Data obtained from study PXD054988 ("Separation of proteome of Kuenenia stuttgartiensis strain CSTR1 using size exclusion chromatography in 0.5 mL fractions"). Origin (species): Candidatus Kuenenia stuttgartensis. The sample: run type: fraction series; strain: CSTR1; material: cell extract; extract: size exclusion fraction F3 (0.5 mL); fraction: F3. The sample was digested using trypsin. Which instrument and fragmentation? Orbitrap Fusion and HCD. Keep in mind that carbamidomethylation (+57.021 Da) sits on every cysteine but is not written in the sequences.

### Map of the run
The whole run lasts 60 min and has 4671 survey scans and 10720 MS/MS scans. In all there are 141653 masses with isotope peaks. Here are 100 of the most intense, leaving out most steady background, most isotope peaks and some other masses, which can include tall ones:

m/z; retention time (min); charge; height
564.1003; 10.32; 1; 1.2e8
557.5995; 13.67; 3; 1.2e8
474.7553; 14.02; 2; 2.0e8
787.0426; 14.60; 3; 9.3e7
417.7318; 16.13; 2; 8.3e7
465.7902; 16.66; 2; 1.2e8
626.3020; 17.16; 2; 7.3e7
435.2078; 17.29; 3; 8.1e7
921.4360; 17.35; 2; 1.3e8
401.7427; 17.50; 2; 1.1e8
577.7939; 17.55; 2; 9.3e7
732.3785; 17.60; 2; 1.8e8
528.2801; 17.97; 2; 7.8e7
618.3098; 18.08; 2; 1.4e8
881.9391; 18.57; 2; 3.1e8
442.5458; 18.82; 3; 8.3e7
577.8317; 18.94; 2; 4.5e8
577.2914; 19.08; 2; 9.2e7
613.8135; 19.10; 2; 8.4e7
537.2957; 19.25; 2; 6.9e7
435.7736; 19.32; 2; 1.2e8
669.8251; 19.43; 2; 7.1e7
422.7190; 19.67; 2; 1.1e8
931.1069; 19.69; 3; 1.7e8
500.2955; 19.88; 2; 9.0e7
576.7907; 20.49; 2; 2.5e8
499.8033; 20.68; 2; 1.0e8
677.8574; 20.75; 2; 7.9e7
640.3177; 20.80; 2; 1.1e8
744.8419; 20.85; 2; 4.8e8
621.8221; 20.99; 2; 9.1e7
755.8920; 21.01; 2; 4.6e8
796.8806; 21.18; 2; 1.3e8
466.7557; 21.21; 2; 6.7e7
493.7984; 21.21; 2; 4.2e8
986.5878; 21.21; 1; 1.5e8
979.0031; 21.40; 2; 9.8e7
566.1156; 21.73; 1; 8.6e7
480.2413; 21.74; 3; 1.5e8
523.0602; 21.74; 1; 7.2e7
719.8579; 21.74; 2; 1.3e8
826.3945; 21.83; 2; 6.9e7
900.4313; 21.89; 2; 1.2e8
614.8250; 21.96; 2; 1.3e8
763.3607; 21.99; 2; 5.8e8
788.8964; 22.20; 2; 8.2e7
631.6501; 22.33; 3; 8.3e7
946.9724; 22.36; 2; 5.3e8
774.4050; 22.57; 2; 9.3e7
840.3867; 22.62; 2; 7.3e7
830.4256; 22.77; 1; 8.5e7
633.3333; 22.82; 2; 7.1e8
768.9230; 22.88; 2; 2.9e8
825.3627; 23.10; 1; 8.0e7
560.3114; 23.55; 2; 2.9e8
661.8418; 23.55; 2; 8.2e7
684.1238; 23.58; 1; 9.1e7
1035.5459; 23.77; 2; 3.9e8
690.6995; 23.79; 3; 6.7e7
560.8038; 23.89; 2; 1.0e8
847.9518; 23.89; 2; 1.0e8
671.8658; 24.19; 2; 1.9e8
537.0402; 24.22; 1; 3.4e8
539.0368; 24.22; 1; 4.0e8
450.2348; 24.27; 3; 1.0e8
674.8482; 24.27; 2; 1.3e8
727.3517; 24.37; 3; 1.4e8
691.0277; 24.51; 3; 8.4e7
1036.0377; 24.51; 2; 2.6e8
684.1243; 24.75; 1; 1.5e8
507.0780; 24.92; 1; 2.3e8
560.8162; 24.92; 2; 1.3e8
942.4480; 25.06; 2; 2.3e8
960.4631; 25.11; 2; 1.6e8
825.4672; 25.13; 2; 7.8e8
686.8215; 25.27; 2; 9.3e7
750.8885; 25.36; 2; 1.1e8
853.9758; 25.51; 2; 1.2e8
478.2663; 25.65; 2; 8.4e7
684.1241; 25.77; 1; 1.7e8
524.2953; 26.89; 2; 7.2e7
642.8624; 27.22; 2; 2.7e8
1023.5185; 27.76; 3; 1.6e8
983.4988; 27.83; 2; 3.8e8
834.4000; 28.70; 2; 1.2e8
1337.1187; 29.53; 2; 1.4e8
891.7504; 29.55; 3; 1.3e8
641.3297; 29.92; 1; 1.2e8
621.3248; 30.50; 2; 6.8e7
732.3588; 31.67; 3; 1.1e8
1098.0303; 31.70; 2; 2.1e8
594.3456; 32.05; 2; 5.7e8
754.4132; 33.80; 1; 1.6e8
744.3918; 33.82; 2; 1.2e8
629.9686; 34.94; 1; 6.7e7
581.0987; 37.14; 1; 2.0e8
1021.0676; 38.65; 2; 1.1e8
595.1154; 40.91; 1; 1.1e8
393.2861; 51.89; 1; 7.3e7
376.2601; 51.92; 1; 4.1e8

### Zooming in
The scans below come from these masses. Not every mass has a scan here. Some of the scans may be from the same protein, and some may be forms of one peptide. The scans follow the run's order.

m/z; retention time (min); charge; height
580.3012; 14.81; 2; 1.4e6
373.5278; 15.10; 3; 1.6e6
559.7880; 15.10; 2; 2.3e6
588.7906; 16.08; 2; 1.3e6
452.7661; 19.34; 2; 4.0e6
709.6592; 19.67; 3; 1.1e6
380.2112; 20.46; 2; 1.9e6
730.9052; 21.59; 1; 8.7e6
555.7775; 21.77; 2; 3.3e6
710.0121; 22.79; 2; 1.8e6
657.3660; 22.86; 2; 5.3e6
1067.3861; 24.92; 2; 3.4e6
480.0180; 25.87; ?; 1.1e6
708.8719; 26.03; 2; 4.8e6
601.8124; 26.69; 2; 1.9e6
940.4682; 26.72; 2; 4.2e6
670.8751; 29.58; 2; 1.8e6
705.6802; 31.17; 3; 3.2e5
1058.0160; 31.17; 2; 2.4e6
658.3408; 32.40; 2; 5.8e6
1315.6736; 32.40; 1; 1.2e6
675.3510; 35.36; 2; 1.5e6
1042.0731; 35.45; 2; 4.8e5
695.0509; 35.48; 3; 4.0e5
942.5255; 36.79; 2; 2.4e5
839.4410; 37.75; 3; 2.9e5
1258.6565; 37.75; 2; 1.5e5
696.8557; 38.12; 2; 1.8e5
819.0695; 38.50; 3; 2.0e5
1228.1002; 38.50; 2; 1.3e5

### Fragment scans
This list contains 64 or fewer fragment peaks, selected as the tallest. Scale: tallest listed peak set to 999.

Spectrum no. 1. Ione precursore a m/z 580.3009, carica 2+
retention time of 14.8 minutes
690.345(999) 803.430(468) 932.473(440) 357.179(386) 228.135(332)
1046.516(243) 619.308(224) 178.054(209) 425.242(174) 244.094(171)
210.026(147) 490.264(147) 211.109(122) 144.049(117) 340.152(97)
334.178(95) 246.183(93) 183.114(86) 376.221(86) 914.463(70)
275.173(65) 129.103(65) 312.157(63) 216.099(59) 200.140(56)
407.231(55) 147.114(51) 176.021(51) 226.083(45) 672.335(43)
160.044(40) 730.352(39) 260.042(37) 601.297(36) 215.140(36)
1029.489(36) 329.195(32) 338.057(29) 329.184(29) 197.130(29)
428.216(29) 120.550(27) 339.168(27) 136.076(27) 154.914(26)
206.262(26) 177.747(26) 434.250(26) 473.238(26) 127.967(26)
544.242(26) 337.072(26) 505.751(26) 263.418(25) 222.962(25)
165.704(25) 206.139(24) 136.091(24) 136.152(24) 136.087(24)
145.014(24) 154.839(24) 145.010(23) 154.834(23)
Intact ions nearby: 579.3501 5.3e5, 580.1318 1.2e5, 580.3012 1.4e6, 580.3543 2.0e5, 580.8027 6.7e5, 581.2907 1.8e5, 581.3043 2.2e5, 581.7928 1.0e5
Labelled peaks: 129.103 (y1-H2O+), 147.114 (y1+), 200.140 (a2+), 211.109 (b2-NH3+), 216.099 (int. NT), 226.083 (int. NE-H2O), 228.135 (b2+), 244.094 (int. NE), 275.173 (y3+), 329.184 (a3+), 339.168 (b3-H2O+), 340.152 (b3-NH3+), 357.179 (b3+), 376.221 (y4+), 428.216 (int. NEIA), 473.238 (y5-NH3+), 490.264 (y5+), 601.297 (y6-H2O+), 619.308 (y6+), 672.335 (y7-H2O+), 690.345 (y7+), 803.430 (y8+), 914.463 (y9-H2O+), 932.473 (y9+), 1029.489 (y10-NH3+), 1046.516 (y10+)
Candidate: INEIAENTGAK (confident, 99%)
Protein: Iron-sulfur cluster-binding protein (KsCSTR_12560, Q1Q0G5, Kuenenia stuttgartiensis)

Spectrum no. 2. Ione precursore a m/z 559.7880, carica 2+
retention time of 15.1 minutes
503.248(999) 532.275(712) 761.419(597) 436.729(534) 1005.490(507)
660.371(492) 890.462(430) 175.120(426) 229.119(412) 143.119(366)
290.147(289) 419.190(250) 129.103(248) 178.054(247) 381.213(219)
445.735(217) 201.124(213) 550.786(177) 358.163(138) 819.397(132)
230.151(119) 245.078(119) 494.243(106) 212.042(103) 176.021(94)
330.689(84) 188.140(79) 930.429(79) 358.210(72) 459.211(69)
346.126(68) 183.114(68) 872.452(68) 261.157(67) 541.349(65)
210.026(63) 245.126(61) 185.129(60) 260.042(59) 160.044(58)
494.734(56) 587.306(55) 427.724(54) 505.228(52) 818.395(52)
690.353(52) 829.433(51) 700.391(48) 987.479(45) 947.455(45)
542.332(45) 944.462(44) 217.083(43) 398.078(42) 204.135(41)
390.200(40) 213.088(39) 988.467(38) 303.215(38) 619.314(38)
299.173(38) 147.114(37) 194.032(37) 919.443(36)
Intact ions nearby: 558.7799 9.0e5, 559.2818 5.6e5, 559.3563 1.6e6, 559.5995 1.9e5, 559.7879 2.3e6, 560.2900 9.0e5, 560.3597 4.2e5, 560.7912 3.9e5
Labelled peaks: 175.120 (y1+), 201.124 (a2+), 217.083 (int. DE-CO), 229.119 (b2+), 230.151 (int. TK), 245.078 (int. DE), 290.147 (y2+), 330.689 (y5++), 346.126 (int. DET), 358.163 (b3+), 381.213 (y6++), 419.190 (y3+), 436.729 (y7-H2O++), 445.735 (y7++), 459.211 (b4+), 494.243 (y8-H2O++), 494.734 (y8-NH3++), 503.248 (y8++), 532.275 (y4+), 550.786 (precursor-H2O++), 587.306 (b5+), 660.371 (y5+), 700.391 (b6+), 761.419 (y6+), 829.433 (b7+), 872.452 (y7-H2O+), 890.462 (y7+), 944.462 (b8+), 987.479 (y8-H2O+), 988.467 (y8-NH3+), 1005.490 (y8+)
Candidate: IDETKLEDR (confident, 99%)
Protein: Uncharacterized protein (KsCSTR_12340, Q1PY77, Kuenenia stuttgartiensis)

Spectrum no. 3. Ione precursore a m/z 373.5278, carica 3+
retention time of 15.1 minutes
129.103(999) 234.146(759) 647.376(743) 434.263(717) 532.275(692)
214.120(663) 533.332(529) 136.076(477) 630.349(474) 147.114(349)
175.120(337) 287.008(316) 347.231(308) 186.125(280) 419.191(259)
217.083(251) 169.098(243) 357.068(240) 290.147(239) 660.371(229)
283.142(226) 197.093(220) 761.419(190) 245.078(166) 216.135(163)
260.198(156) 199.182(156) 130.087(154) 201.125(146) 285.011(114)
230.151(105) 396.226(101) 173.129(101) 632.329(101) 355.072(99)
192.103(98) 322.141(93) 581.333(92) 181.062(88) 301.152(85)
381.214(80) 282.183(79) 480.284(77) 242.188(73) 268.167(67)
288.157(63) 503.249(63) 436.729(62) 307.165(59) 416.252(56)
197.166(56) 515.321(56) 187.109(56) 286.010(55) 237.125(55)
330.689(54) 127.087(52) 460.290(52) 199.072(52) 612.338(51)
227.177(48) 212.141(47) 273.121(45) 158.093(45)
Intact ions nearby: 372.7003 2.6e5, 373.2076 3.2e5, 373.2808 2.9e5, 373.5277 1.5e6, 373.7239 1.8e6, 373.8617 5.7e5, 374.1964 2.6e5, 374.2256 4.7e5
Same neutral mass as scan 2, at another charge and at about the same time. Shared peaks include that scan's y2+, y3+, y4+, y5+, y5++, y6+, y6++ and y8++.
Labelled peaks: 158.093 (y1-NH3+), 175.120 (y1+), 201.125 (a2+), 273.121 (y2-NH3+), 290.147 (y2+), 330.689 (y5++), 381.214 (y6++), 419.191 (y3+), 436.729 (y7-H2O++), 503.249 (y8++), 532.275 (y4+), 660.371 (y5+), 761.419 (y6+)
Candidate: IDETKLEDR (confident, 99%)
Protein: Uncharacterized protein (KsCSTR_12340, Q1PY77, Kuenenia stuttgartiensis)
Probably mixed in: VNVSLSK (2+, m/z 373.72): 147.114 (y1+), 214.120 (b2+), 234.146 (y2+), 347.231 (y3+), 434.263 (y4+), 533.332 (y5+), 647.376 (y6+)

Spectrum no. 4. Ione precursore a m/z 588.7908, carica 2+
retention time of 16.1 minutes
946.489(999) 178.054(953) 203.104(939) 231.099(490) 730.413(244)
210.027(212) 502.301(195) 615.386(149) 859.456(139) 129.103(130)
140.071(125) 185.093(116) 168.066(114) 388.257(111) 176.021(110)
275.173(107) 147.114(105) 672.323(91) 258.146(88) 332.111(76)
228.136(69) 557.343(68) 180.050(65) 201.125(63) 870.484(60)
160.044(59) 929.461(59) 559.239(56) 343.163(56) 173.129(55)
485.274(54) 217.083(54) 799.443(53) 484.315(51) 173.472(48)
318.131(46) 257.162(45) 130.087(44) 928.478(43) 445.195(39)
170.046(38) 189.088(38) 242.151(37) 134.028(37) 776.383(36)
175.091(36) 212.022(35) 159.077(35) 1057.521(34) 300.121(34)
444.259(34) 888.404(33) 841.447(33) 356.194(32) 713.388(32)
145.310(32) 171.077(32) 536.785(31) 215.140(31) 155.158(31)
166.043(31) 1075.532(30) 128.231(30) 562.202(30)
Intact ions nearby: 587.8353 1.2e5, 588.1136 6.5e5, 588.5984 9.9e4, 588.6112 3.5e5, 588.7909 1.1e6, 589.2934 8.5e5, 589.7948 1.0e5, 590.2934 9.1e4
Labelled peaks: 129.103 (y1-H2O+), 130.087 (y1-NH3+), 147.114 (y1+), 189.088 (int. ES-CO), 203.104 (a2+), 217.083 (int. ES), 228.136 (int. IN), 231.099 (b2+), 242.151 (int. LQ), 257.162 (y2-H2O+), 258.146 (y2-NH3+), 275.173 (y2+), 300.121 (b3-H2O+), 318.131 (b3+), 332.111 (int. SED), 343.163 (int. DIN), 356.194 (int. NLQ), 388.257 (y3+), 445.195 (int. SEDI), 485.274 (y4-NH3+), 502.301 (y4+), 562.202 (b5+), 615.386 (y5+), 713.388 (y6-NH3+), 730.413 (y6+), 841.447 (y7-H2O+), 859.456 (y7+), 928.478 (y8-H2O+), 929.461 (y8-NH3+), 946.489 (y8+), 1057.521 (y9-H2O+), 1075.532 (y9+)
Candidate: TESEDINLQK (confident, 99%)
Protein: Uncharacterized protein (KsCSTR_33790, A0A6G7GT50, Kuenenia stuttgartiensis)

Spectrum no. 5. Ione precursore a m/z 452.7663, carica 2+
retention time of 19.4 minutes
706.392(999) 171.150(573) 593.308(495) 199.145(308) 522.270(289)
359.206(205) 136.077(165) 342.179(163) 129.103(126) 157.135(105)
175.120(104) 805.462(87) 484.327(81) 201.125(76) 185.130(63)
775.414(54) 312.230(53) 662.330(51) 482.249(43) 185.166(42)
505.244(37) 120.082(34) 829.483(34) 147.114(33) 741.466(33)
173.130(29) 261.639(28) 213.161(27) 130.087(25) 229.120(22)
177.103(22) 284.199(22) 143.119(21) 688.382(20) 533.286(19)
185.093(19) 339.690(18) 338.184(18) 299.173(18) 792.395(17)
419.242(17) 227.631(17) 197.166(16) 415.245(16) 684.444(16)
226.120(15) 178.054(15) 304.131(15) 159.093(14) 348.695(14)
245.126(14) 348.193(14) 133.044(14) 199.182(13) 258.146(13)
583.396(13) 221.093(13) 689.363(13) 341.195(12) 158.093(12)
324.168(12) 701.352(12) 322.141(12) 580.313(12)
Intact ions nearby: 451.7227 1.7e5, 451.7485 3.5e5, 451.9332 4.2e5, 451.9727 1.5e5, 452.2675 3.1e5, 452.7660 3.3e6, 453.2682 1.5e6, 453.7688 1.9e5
Labelled peaks: 136.077 (immonium Y), 157.135 (int. LA-CO), 158.093 (y1-NH3+), 171.150 (a2+), 175.120 (y1+), 185.093 (int. PS), 185.130 (int. LA), 185.166 (int. VL-CO), 199.145 (b2+), 213.161 (int. VL), 245.126 (y2-NH3+), 261.639 (y4++), 284.199 (int. VLA), 312.230 (b3+), 341.195 (y3-H2O+), 342.179 (y3-NH3+), 348.193 (int. LAY), 359.206 (y3+), 505.244 (y4-NH3+), 522.270 (y4+), 593.308 (y5+), 688.382 (y6-H2O+), 689.363 (y6-NH3+), 706.392 (y6+), 805.462 (y7+)
Candidate: VVLAYPSR (confident, 99%)
Protein: Uncharacterized protein (KsCSTR_12340, Q1PY77, Kuenenia stuttgartiensis)

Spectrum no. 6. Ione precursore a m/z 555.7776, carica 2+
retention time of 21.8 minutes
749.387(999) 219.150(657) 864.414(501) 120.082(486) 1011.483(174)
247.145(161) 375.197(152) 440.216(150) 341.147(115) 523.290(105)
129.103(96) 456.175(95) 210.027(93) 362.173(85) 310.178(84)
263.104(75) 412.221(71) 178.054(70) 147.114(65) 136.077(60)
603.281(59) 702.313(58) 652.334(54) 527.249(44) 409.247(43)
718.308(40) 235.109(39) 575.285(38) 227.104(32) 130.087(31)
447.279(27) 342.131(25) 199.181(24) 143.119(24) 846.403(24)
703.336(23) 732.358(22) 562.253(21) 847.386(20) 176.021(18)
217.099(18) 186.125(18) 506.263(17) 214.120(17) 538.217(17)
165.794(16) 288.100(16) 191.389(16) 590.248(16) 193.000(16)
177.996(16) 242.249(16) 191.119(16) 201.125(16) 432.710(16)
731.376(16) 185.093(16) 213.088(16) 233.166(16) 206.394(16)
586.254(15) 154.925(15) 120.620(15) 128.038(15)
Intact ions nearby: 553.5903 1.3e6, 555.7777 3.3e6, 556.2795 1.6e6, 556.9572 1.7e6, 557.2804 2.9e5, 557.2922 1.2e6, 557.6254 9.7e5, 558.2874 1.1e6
Labelled peaks: 120.082 (immonium F), 129.103 (y1-H2O+), 130.087 (y1-NH3+), 136.077 (immonium Y), 147.114 (y1+), 185.093 (int. DP-CO), 186.125 (int. NV-CO), 213.088 (int. DP), 214.120 (int. NV), 219.150 (a2+), 227.104 (int. PE), 235.109 (int. FD-CO), 247.145 (b2+), 263.104 (int. FD), 310.178 (y2+), 341.147 (int. PEN), 342.131 (int. DPE), 362.173 (b3+), 375.197 (y6++), 409.247 (y3+), 432.710 (y7++), 440.216 (int. PENV), 456.175 (int. DPEN), 506.263 (y4-NH3+), 523.290 (y4+), 603.281 (int. PENVY), 652.334 (y5+), 702.313 (b6+), 731.376 (y6-H2O+), 732.358 (y6-NH3+), 749.387 (y6+), 846.403 (y7-H2O+), 847.386 (y7-NH3+), 864.414 (y7+), 1011.483 (y8+)
Candidate: VFDPENVYK (confident, 99%)
Protein: Histidine biosynthesis bifunctional protein HisIE (hisIE, Q1PZK9, Kuenenia stuttgartiensis)

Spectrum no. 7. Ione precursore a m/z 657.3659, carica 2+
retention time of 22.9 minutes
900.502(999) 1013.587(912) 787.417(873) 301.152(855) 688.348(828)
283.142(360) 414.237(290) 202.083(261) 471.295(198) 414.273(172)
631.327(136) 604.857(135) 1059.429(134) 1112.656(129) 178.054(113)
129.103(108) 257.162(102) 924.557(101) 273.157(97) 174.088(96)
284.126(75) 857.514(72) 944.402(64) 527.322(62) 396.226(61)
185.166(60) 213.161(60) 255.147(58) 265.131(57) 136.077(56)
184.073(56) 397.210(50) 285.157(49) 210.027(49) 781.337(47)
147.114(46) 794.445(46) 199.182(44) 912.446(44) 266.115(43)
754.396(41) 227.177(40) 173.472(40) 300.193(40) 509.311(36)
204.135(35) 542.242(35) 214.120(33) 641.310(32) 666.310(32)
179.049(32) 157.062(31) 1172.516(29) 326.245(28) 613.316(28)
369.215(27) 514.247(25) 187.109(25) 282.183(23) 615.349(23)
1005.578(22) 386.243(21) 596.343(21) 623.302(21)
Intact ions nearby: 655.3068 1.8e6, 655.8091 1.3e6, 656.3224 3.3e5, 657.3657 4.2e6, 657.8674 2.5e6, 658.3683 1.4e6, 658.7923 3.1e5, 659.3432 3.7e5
Labelled peaks: 129.103 (y1-H2O+), 147.114 (y1+), 174.088 (a2+), 184.073 (b2-H2O+), 185.166 (int. VI-CO), 187.109 (int. SV), 199.182 (int. II-CO), 202.083 (b2+), 213.161 (int. VI), 227.177 (int. II), 273.157 (a3+), 283.142 (b3-H2O+), 284.126 (b3-NH3+), 300.193 (y3-NH3+), 301.152 (b3+), 326.245 (int. VII), 386.243 (a4+), 396.226 (b4-H2O+), 397.210 (b4-NH3+), 414.237 (b4+), 414.273 (y4+), 471.295 (y5+), 509.311 (b5-H2O+), 527.322 (b5+), 631.327 (y6+), 688.348 (y7+), 787.417 (y8+), 900.502 (y9+), 1013.587 (y10+), 1112.656 (y11+)
Candidate: NSVIIVGCGPGLK (confident, 99%)
Protein: Precorrin-6 methyltransferase CbiE-like protein (cbiE, A0A2C9CJZ7, Kuenenia stuttgartiensis)

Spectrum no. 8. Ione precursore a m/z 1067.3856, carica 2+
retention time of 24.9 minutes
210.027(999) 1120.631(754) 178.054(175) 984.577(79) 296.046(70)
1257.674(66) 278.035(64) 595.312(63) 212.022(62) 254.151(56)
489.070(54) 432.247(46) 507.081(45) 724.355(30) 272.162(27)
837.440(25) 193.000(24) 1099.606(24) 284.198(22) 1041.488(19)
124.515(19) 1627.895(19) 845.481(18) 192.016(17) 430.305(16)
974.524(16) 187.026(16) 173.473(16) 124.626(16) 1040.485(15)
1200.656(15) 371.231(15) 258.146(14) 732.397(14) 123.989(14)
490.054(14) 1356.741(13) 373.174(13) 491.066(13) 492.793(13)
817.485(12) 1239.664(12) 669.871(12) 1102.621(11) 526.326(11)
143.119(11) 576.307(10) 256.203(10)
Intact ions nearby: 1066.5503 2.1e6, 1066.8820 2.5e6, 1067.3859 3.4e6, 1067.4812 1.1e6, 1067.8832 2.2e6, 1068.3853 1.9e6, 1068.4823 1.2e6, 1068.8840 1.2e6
Labelled peaks: nothing assigned
Candidate: none found

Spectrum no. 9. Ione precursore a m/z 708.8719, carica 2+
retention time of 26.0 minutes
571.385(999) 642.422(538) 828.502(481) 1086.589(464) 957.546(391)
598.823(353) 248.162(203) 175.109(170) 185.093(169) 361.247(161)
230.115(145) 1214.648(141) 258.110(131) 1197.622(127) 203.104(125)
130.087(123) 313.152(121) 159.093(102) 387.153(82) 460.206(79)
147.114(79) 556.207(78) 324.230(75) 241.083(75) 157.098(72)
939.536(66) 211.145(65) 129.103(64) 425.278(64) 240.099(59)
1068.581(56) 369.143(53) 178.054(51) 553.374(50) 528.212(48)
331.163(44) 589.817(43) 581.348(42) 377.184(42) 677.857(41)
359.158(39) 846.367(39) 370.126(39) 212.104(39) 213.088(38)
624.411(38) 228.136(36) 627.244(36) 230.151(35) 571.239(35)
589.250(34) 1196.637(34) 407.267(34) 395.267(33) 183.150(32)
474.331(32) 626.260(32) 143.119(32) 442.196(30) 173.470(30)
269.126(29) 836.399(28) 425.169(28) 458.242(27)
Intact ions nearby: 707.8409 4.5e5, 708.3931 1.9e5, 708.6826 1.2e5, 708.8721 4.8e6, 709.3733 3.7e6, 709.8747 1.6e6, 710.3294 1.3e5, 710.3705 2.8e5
Labelled peaks: 129.103 (y1-H2O+), 130.087 (y1-NH3+), 147.114 (y1+), 159.093 (immonium W), 175.109 (a2+), 183.150 (int. PL-CO), 185.093 (b2-H2O+), 203.104 (b2+), 211.145 (int. PL), 212.104 (int. TQ-H2O), 230.115 (int. TQ), 230.151 (y2-H2O+), 240.099 (int. QE-H2O), 248.162 (y2+), 258.110 (int. QE), 313.152 (b3-H2O+), 324.230 (int. PLL), 331.163 (b3+), 359.158 (int. TQE), 361.247 (y3+), 369.143 (int. QEE-H2O), 387.153 (int. QEE), 395.267 (int. APLL), 425.278 (int. PLLT), 442.196 (b4-H2O+), 460.206 (b4+), 474.331 (y4+), 553.374 (y5-H2O+), 571.239 (b5-H2O+), 571.385 (y5+), 589.250 (b5+), 598.823 (y10-H2O++), 624.411 (y6-H2O+), 642.422 (y6+), 828.502 (y7+), 846.367 (b7+), 939.536 (y8-H2O+), 957.546 (y8+), 1068.581 (y9-H2O+), 1086.589 (y9+), 1196.637 (y10-H2O+), 1197.622 (y10-NH3+), 1214.648 (y10+)
Candidate: TTQEEWAPLLTK (confident, 99%)
Protein: Uncharacterized protein (KsCSTR_12340, Q1PY77, Kuenenia stuttgartiensis)

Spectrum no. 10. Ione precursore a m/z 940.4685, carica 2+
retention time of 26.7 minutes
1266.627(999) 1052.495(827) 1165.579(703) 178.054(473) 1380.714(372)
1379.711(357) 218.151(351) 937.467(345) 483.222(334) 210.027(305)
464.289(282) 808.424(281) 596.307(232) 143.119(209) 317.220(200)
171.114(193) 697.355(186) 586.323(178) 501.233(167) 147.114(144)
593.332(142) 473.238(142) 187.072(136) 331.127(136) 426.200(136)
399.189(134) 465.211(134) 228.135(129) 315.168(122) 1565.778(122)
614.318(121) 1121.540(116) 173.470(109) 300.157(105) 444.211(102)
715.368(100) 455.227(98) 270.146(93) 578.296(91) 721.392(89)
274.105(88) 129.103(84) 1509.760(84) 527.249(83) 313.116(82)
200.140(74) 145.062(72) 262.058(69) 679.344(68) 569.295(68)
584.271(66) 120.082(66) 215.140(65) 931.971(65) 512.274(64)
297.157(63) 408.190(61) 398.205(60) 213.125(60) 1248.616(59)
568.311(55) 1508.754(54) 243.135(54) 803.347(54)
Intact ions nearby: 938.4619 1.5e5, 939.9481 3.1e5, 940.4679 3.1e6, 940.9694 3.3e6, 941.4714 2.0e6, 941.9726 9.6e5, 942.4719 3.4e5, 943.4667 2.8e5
Labelled peaks: 120.082 (immonium F), 129.103 (y1-H2O+), 143.119 (a2+), 145.062 (int. GS), 147.114 (y1+), 171.114 (b2+), 187.072 (int. GE), 200.140 (a3+), 215.140 (int. LT), 218.151 (y2+), 228.135 (b3+), 243.135 (int. EL), 274.105 (int. SGE), 297.157 (b4-H2O+), 300.157 (int. GEL), 315.168 (b4+), 317.220 (y3+), 331.127 (int. GSGE), 464.289 (y4+), 473.238 (a6+), 483.222 (b6-H2O+), 501.233 (b6+), 586.323 (a7+), 593.332 (y5+), 596.307 (b7-H2O+), 614.318 (b7+), 697.355 (b8-H2O+), 715.368 (b8+), 721.392 (y6+), 808.424 (y7+), 937.467 (y8+), 1052.495 (y9+), 1165.579 (y10+), 1248.616 (y11-H2O+), 1266.627 (y11+), 1379.711 (y12+), 1380.714 (y12+ iso1), 1508.754 (y13+), 1509.760 (y13+ iso1), 1565.778 (y14+)
Candidate: GLGSGELTLDESQEFVAK (confident, 99%)
Protein: Uncharacterized protein (KsCSTR_12340, Q1PY77, Kuenenia stuttgartiensis)

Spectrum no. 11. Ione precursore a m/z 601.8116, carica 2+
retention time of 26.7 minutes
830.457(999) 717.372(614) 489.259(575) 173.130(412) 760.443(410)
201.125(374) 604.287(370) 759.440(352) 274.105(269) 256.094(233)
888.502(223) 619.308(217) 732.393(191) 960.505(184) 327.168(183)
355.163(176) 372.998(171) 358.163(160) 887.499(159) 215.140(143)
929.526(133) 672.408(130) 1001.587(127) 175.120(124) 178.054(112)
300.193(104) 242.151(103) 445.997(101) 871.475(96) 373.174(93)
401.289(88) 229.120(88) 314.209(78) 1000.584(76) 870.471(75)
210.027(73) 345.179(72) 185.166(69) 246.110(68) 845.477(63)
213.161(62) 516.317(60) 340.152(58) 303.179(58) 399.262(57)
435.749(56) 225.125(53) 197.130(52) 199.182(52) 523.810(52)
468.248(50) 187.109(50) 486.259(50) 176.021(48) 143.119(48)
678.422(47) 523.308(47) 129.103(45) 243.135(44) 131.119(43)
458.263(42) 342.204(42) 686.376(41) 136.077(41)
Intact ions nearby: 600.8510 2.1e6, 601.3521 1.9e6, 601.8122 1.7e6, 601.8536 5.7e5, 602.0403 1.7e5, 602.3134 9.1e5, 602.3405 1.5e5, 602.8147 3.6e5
Labelled peaks: 173.130 (int. TV-CO), 175.120 (y1+), 185.166 (int. VL-CO), 201.125 (int. TV), 213.161 (int. VL), 229.120 (int. ID), 246.110 (a3+), 256.094 (b3-H2O+), 274.105 (b3+), 303.179 (y3+), 314.209 (int. TVL), 342.204 (int. LID), 345.179 (a4+), 355.163 (b4-H2O+), 373.174 (b4+), 458.263 (a5+), 468.248 (b5-H2O+), 486.259 (b5+), 489.259 (y4+), 604.287 (y5+), 717.372 (y6+), 830.457 (y7+), 929.526 (y8+)
Candidate: GDTVLIDWGAR (confident, 99%)
Protein: Putative Xaa-Pro aminopeptidase (X-Pro aminopeptidase aminopeptidase P II) (pepP, Q1Q0S3, Kuenenia stuttgartiensis)

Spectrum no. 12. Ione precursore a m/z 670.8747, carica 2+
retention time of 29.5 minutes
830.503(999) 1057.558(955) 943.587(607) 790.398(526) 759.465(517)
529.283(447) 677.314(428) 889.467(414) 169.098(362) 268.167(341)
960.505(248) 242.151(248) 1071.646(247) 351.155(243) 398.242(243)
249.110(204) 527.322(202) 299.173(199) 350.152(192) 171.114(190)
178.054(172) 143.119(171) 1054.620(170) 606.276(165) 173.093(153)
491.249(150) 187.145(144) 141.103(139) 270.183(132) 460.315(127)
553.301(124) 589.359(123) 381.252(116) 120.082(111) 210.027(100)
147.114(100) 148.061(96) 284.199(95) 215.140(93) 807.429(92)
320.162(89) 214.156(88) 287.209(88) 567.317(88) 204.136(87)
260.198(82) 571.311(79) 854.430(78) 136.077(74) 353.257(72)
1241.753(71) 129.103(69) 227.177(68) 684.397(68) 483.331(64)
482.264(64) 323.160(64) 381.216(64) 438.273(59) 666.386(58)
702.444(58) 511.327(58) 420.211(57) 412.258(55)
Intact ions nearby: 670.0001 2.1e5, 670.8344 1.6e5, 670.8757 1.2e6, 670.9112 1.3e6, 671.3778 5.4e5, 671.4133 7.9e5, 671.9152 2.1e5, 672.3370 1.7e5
Labelled peaks: 129.103 (y1-H2O+), 143.119 (a2+), 147.114 (y1+), 171.114 (b2+), 204.136 (y2+), 268.167 (int. PAV), 284.199 (b3+), 353.257 (a4+), 381.252 (b4+), 420.211 (y4+), 491.249 (y5+), 529.283 (y11++), 567.317 (int. PAVIAD), 606.276 (y6+), 677.314 (y7+), 790.398 (y8+), 889.467 (y9+), 960.505 (y10+), 1057.558 (y11+)
Candidate: GLIPAVIADATDGK (confident, 99%)
Protein: Histidine biosynthesis bifunctional protein HisIE (hisIE, Q1PZK9, Kuenenia stuttgartiensis)

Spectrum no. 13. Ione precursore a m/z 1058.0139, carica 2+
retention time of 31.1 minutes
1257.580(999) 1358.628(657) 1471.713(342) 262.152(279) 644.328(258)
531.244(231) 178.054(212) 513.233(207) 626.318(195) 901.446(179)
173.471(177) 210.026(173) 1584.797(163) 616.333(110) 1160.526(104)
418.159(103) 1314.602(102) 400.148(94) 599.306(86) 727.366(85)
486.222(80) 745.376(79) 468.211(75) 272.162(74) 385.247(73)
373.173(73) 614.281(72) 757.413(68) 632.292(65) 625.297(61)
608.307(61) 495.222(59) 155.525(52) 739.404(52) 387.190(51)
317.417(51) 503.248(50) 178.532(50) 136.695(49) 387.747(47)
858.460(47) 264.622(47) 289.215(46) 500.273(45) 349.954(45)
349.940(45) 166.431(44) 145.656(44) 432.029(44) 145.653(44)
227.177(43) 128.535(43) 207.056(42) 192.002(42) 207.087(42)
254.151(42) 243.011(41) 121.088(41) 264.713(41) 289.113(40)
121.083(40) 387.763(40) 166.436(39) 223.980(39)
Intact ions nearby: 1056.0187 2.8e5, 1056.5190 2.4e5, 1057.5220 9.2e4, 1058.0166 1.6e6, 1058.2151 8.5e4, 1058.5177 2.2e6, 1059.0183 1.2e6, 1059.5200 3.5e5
Labelled peaks: 227.177 (int. LL), 254.151 (int. SAL-H2O), 262.152 (y2+), 272.162 (int. SAL), 385.247 (int. SALL), 387.190 (int. DSAL), 400.148 (b5-H2O+), 418.159 (b5+), 503.248 (a6+), 513.233 (b6-H2O+), 531.244 (b6+), 616.333 (a7+), 625.297 (y5+), 626.318 (b7-H2O+), 644.328 (b7+), 739.404 (b8-H2O+), 757.413 (b8+), 858.460 (b9+), 901.446 (y7+), 1160.526 (y10+), 1257.580 (y11+), 1358.628 (y12+), 1471.713 (y13+), 1584.797 (y14+)
Candidate: GSDSALLITPGSDYLFTDSR (probable, 90%)
Protein: Putative Xaa-Pro aminopeptidase (X-Pro aminopeptidase aminopeptidase P II) (pepP, Q1Q0S3, Kuenenia stuttgartiensis)

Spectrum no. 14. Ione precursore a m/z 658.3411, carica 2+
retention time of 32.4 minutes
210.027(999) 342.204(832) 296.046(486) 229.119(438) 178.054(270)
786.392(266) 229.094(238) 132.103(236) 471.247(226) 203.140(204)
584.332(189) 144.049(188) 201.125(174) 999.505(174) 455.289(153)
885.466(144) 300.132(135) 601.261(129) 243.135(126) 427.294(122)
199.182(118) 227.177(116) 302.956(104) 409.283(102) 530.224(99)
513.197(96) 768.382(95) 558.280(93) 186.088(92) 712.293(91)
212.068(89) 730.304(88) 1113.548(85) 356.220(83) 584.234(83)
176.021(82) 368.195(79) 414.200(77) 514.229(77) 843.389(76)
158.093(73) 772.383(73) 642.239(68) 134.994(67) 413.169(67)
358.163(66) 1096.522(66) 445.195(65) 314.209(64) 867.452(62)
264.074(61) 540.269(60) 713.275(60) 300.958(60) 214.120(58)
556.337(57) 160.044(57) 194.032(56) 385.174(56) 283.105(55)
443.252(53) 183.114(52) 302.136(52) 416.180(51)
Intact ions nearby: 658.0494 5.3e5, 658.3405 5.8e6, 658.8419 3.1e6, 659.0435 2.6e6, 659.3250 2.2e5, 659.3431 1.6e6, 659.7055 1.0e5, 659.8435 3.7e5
Labelled peaks: 132.103 (y1+), 201.125 (a2+), 203.140 (y2+), 229.119 (b2+), 300.132 (int. NNA), 302.136 (int. SDV), 314.209 (a3+), 342.204 (b3+), 356.220 (int. LLE), 414.200 (y4-NH3+), 416.180 (int. SDVN), 427.294 (a4+), 443.252 (int. LLES), 445.195 (int. LESD), 455.289 (b4+), 471.247 (int. DLLE), 556.337 (a5+), 584.332 (b5+), 768.382 (b7-H2O+), 786.392 (b7+), 843.389 (y8-H2O+), 867.452 (b8-H2O+), 885.466 (b8+), 999.505 (b9+), 1096.522 (b10-NH3+), 1113.548 (b10+)
Candidate: LDLLESDVNNAL (confident, 99%)
Protein: Uncharacterized protein (KsCSTR_12340, Q1PY77, Kuenenia stuttgartiensis)

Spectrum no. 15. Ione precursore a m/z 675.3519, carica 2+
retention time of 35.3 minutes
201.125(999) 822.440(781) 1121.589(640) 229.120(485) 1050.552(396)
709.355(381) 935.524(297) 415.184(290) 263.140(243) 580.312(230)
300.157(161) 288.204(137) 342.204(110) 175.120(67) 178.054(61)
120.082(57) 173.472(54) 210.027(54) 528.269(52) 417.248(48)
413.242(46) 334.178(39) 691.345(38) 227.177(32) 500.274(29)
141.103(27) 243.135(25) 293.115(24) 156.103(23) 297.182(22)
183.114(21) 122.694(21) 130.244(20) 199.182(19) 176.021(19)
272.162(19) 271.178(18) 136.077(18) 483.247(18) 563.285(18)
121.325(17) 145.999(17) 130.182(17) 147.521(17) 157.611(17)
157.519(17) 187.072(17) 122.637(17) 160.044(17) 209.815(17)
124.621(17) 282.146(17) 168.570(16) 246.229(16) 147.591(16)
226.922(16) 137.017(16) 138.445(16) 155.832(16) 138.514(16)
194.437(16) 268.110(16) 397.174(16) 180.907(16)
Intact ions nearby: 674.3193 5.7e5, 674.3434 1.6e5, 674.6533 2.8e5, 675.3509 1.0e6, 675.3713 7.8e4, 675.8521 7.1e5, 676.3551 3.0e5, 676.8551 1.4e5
Labelled peaks: 136.077 (immonium Y), 175.120 (y1+), 187.072 (int. AD), 199.182 (int. IL-CO), 201.125 (a2+), 227.177 (int. IL), 229.120 (b2+), 243.135 (int. LE), 271.178 (y2-NH3+), 272.162 (a3+), 282.146 (b3-H2O+), 288.204 (y2+), 293.115 (int. EY), 300.157 (b3+), 342.204 (int. DIL), 397.174 (b4-H2O+), 413.242 (int. IADI), 415.184 (b4+), 417.248 (y3+), 500.274 (a5+), 528.269 (b5+), 563.285 (y4-NH3+), 580.312 (y4+), 691.345 (y5-H2O+), 709.355 (y5+), 822.440 (y6+), 935.524 (y7+), 1050.552 (y8+), 1121.589 (y9+)
Candidate: DIADILEYELR (confident, 99%)
Protein: Putative Xaa-Pro aminopeptidase (X-Pro aminopeptidase aminopeptidase P II) (pepP, Q1Q0S3, Kuenenia stuttgartiensis)

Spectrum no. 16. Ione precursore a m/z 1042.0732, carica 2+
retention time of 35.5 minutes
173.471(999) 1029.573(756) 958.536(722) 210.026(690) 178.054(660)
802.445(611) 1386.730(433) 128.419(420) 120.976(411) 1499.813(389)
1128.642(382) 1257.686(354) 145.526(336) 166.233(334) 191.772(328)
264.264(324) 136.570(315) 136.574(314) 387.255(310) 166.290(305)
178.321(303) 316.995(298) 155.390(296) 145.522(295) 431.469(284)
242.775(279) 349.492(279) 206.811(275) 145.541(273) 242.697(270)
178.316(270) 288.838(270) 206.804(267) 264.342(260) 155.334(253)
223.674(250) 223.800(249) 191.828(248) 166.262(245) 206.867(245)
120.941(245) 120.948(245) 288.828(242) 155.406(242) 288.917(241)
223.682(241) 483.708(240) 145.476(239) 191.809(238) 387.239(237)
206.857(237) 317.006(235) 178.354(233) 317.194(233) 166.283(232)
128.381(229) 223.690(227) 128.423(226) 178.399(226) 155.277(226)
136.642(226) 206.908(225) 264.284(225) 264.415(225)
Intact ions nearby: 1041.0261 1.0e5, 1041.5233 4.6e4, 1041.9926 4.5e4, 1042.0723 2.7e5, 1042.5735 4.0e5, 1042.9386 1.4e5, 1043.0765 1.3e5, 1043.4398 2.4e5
Labelled peaks: 802.445 (y7+), 958.536 (y9+), 1029.573 (y10+), 1128.642 (y11+), 1257.686 (y12+), 1386.730 (y13+), 1499.813 (y14+)
Candidate: AIGTAGLLEEVAGVGTIIQDR (probable, 90%)
Protein: Uncharacterized protein (KsCSTR_33790, A0A6G7GT50, Kuenenia stuttgartiensis)

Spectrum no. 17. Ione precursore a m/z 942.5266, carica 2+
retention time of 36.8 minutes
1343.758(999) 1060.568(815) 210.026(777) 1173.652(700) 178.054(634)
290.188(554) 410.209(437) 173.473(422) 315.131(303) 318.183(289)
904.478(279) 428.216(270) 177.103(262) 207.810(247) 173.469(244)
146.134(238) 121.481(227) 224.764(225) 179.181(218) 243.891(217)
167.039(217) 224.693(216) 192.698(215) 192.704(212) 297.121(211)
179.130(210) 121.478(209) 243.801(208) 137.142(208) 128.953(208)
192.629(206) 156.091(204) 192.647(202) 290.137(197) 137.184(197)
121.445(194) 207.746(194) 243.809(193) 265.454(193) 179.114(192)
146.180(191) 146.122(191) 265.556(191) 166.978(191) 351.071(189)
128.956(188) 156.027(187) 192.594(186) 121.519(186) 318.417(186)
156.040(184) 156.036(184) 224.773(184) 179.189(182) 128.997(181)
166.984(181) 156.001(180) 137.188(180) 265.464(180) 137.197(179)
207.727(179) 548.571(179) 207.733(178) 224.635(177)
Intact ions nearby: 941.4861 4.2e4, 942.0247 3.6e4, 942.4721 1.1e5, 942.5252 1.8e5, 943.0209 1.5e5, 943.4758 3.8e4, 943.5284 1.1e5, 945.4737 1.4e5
Labelled peaks: 297.121 (b3-H2O+), 315.131 (b3+), 410.209 (b4-H2O+), 428.216 (b4+), 904.478 (y8+), 1060.568 (y10+), 1173.652 (y11+), 1343.758 (y13+)
Candidate: EGQLIGILGVASDITELR (probable, 90%)
Protein: histidine kinase (ntrY, Q1PWJ4, Kuenenia stuttgartiensis)

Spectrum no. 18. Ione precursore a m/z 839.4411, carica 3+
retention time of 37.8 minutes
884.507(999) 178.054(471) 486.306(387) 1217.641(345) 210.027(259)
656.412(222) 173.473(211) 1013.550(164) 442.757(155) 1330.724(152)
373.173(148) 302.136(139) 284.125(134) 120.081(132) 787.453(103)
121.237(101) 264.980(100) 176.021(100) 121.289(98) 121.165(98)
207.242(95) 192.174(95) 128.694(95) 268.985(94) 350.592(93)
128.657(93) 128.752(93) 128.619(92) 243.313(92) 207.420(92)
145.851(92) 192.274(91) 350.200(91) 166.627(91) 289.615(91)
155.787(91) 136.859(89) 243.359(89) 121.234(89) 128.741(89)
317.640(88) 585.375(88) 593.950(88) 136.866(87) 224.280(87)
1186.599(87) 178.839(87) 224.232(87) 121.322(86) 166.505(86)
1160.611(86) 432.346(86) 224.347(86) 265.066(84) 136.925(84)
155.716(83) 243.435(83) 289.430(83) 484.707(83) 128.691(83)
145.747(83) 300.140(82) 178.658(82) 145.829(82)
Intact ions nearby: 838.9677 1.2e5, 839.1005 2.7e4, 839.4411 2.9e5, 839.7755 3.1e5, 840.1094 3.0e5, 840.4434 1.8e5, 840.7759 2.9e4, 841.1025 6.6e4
Labelled peaks: 120.081 (immonium F), 284.125 (b3-H2O+), 300.140 (int. PMA), 302.136 (b3+), 373.173 (b4+), 442.757 (y8++), 486.306 (y4+), 585.375 (y5+), 656.412 (y6+), 787.453 (y7+), 884.507 (y8+), 1013.550 (y9+), 1160.611 (y10+), 1186.599 (b12+), 1217.641 (y11+), 1330.724 (y12+)
Candidate: DSVALDTVASNIIGFEPMAVPTIR (probable, 90%)
Protein: Iron-sulfur cluster-binding protein (KsCSTR_12560, Q1Q0G5, Kuenenia stuttgartiensis)

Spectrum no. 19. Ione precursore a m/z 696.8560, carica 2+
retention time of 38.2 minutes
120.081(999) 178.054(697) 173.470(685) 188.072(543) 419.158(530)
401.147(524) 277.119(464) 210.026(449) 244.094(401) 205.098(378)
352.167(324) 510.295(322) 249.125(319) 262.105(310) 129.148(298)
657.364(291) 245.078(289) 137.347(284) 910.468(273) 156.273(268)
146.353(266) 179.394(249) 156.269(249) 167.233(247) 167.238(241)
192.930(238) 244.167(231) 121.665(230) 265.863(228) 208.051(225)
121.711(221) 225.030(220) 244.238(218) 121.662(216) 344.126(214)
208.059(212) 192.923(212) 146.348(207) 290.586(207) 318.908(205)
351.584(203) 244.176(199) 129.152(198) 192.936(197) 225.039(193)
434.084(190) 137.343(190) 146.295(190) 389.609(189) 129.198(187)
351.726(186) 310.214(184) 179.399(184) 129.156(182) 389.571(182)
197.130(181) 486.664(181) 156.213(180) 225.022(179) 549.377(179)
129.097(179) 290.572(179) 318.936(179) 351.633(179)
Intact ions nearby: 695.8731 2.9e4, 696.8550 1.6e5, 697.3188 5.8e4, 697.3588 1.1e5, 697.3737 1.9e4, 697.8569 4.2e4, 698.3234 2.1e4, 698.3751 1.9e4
Labelled peaks: nothing assigned
Candidate: unknown

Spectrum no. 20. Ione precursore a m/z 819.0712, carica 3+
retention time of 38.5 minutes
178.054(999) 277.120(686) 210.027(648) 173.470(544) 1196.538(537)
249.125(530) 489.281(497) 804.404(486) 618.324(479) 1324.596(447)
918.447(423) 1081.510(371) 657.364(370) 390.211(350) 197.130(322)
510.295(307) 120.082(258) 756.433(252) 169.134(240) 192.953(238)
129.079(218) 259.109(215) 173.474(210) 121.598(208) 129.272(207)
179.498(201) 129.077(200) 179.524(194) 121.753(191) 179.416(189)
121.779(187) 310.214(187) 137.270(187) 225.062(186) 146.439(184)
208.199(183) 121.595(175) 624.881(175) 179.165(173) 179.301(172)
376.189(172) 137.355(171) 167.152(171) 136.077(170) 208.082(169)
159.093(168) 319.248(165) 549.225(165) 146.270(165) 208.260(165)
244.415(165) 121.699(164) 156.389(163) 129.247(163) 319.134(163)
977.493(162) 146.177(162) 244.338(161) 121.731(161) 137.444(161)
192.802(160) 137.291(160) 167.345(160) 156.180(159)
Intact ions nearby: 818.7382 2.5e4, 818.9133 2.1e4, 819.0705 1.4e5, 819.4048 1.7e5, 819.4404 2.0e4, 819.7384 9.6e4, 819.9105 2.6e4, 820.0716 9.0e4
Labelled peaks: 120.082 (immonium F), 136.077 (immonium Y), 159.093 (immonium W), 249.125 (a2+), 259.109 (b2-H2O+), 277.120 (b2+), 310.214 (int. PVL), 376.189 (b3+), 390.211 (y3+), 489.281 (y4+), 510.295 (int. PVLAE), 618.324 (y5+), 657.364 (int. PVLAEF), 756.433 (b7+), 804.404 (y6+), 918.447 (y7+), 1081.510 (y8+), 1196.538 (y9+), 1324.596 (y10+)
Candidate: EFVPVLAEFVQDYNWEVTNR (confident, 99%)
Protein: Uncharacterized protein (KsCSTR_33790, A0A6G7GT50, Kuenenia stuttgartiensis)

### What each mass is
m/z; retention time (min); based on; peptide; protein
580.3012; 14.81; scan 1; INEIAENTGAK; Iron-sulfur cluster-binding protein (Q1Q0G5)
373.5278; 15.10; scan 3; IDETKLEDR; Uncharacterized protein (Q1PY77)
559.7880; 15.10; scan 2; IDETKLEDR; Uncharacterized protein (Q1PY77)
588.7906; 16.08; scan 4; TESEDINLQK; Uncharacterized protein (A0A6G7GT50)
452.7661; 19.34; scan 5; VVLAYPSR; Uncharacterized protein (Q1PY77)
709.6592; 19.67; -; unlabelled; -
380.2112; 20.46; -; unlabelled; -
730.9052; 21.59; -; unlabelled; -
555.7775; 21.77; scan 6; VFDPENVYK; hisIE
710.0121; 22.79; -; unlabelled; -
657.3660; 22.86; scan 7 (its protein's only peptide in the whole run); NSVIIVGCGPGLK; cbiE (rests on one peptide)
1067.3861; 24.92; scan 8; unlabelled; -
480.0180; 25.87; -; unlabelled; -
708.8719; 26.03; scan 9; TTQEEWAPLLTK; Uncharacterized protein (Q1PY77)
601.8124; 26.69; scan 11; GDTVLIDWGAR; pepP
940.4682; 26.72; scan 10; GLGSGELTLDESQEFVAK; Uncharacterized protein (Q1PY77)
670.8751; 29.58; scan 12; GLIPAVIADATDGK; hisIE
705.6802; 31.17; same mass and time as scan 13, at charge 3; GSDSALLITPGSDYLFTDSR; pepP
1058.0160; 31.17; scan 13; GSDSALLITPGSDYLFTDSR; pepP
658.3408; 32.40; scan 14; LDLLESDVNNAL; Uncharacterized protein (Q1PY77)
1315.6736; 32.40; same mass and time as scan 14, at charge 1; LDLLESDVNNAL; Uncharacterized protein (Q1PY77)
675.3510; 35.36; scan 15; DIADILEYELR; pepP
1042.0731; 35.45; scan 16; AIGTAGLLEEVAGVGTIIQDR; Uncharacterized protein (A0A6G7GT50)
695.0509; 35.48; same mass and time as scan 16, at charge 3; AIGTAGLLEEVAGVGTIIQDR; Uncharacterized protein (A0A6G7GT50)
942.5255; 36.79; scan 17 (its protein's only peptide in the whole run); EGQLIGILGVASDITELR; ntrY (rests on one peptide)
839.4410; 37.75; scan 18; DSVALDTVASNIIGFEPMAVPTIR; Iron-sulfur cluster-binding protein (Q1Q0G5)
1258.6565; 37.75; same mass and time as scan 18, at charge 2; DSVALDTVASNIIGFEPMAVPTIR; Iron-sulfur cluster-binding protein (Q1Q0G5)
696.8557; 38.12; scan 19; unlabelled; -
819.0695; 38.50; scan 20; EFVPVLAEFVQDYNWEVTNR; Uncharacterized protein (A0A6G7GT50)
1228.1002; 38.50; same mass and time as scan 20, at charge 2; EFVPVLAEFVQDYNWEVTNR; Uncharacterized protein (A0A6G7GT50)

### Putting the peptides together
- Scans 1 and 18: 2 peptides of Iron-sulfur cluster-binding protein (KsCSTR_12560, Q1Q0G5, Kuenenia stuttgartiensis). These scans cover residues 103-113 and 236-259 of its 396 residues.
- Scans 2, 3, 5, 9, 10 and 14: 5 peptides of Uncharacterized protein (KsCSTR_12340, Q1PY77, Kuenenia stuttgartiensis). These scans cover residues 60-77, 93-104, 114-130 and 187-198 of its 198 residues.
- Scans 4, 16 and 20: 3 peptides of Uncharacterized protein (KsCSTR_33790, A0A6G7GT50, Kuenenia stuttgartiensis). These scans cover residues 19-39, 490-509 and 555-564 of its 568 residues.
- Scans 6 and 12: 2 peptides of Histidine biosynthesis bifunctional protein HisIE (hisIE, Q1PZK9, Kuenenia stuttgartiensis). These scans cover residues 13-26 and 119-127 of its 127 residues.
- Scans 11, 13 and 15: 3 peptides of Putative Xaa-Pro aminopeptidase (X-Pro aminopeptidase aminopeptidase P II) (pepP, Q1Q0S3, Kuenenia stuttgartiensis). These scans cover residues 34-53, 162-172 and 206-216 of its 355 residues.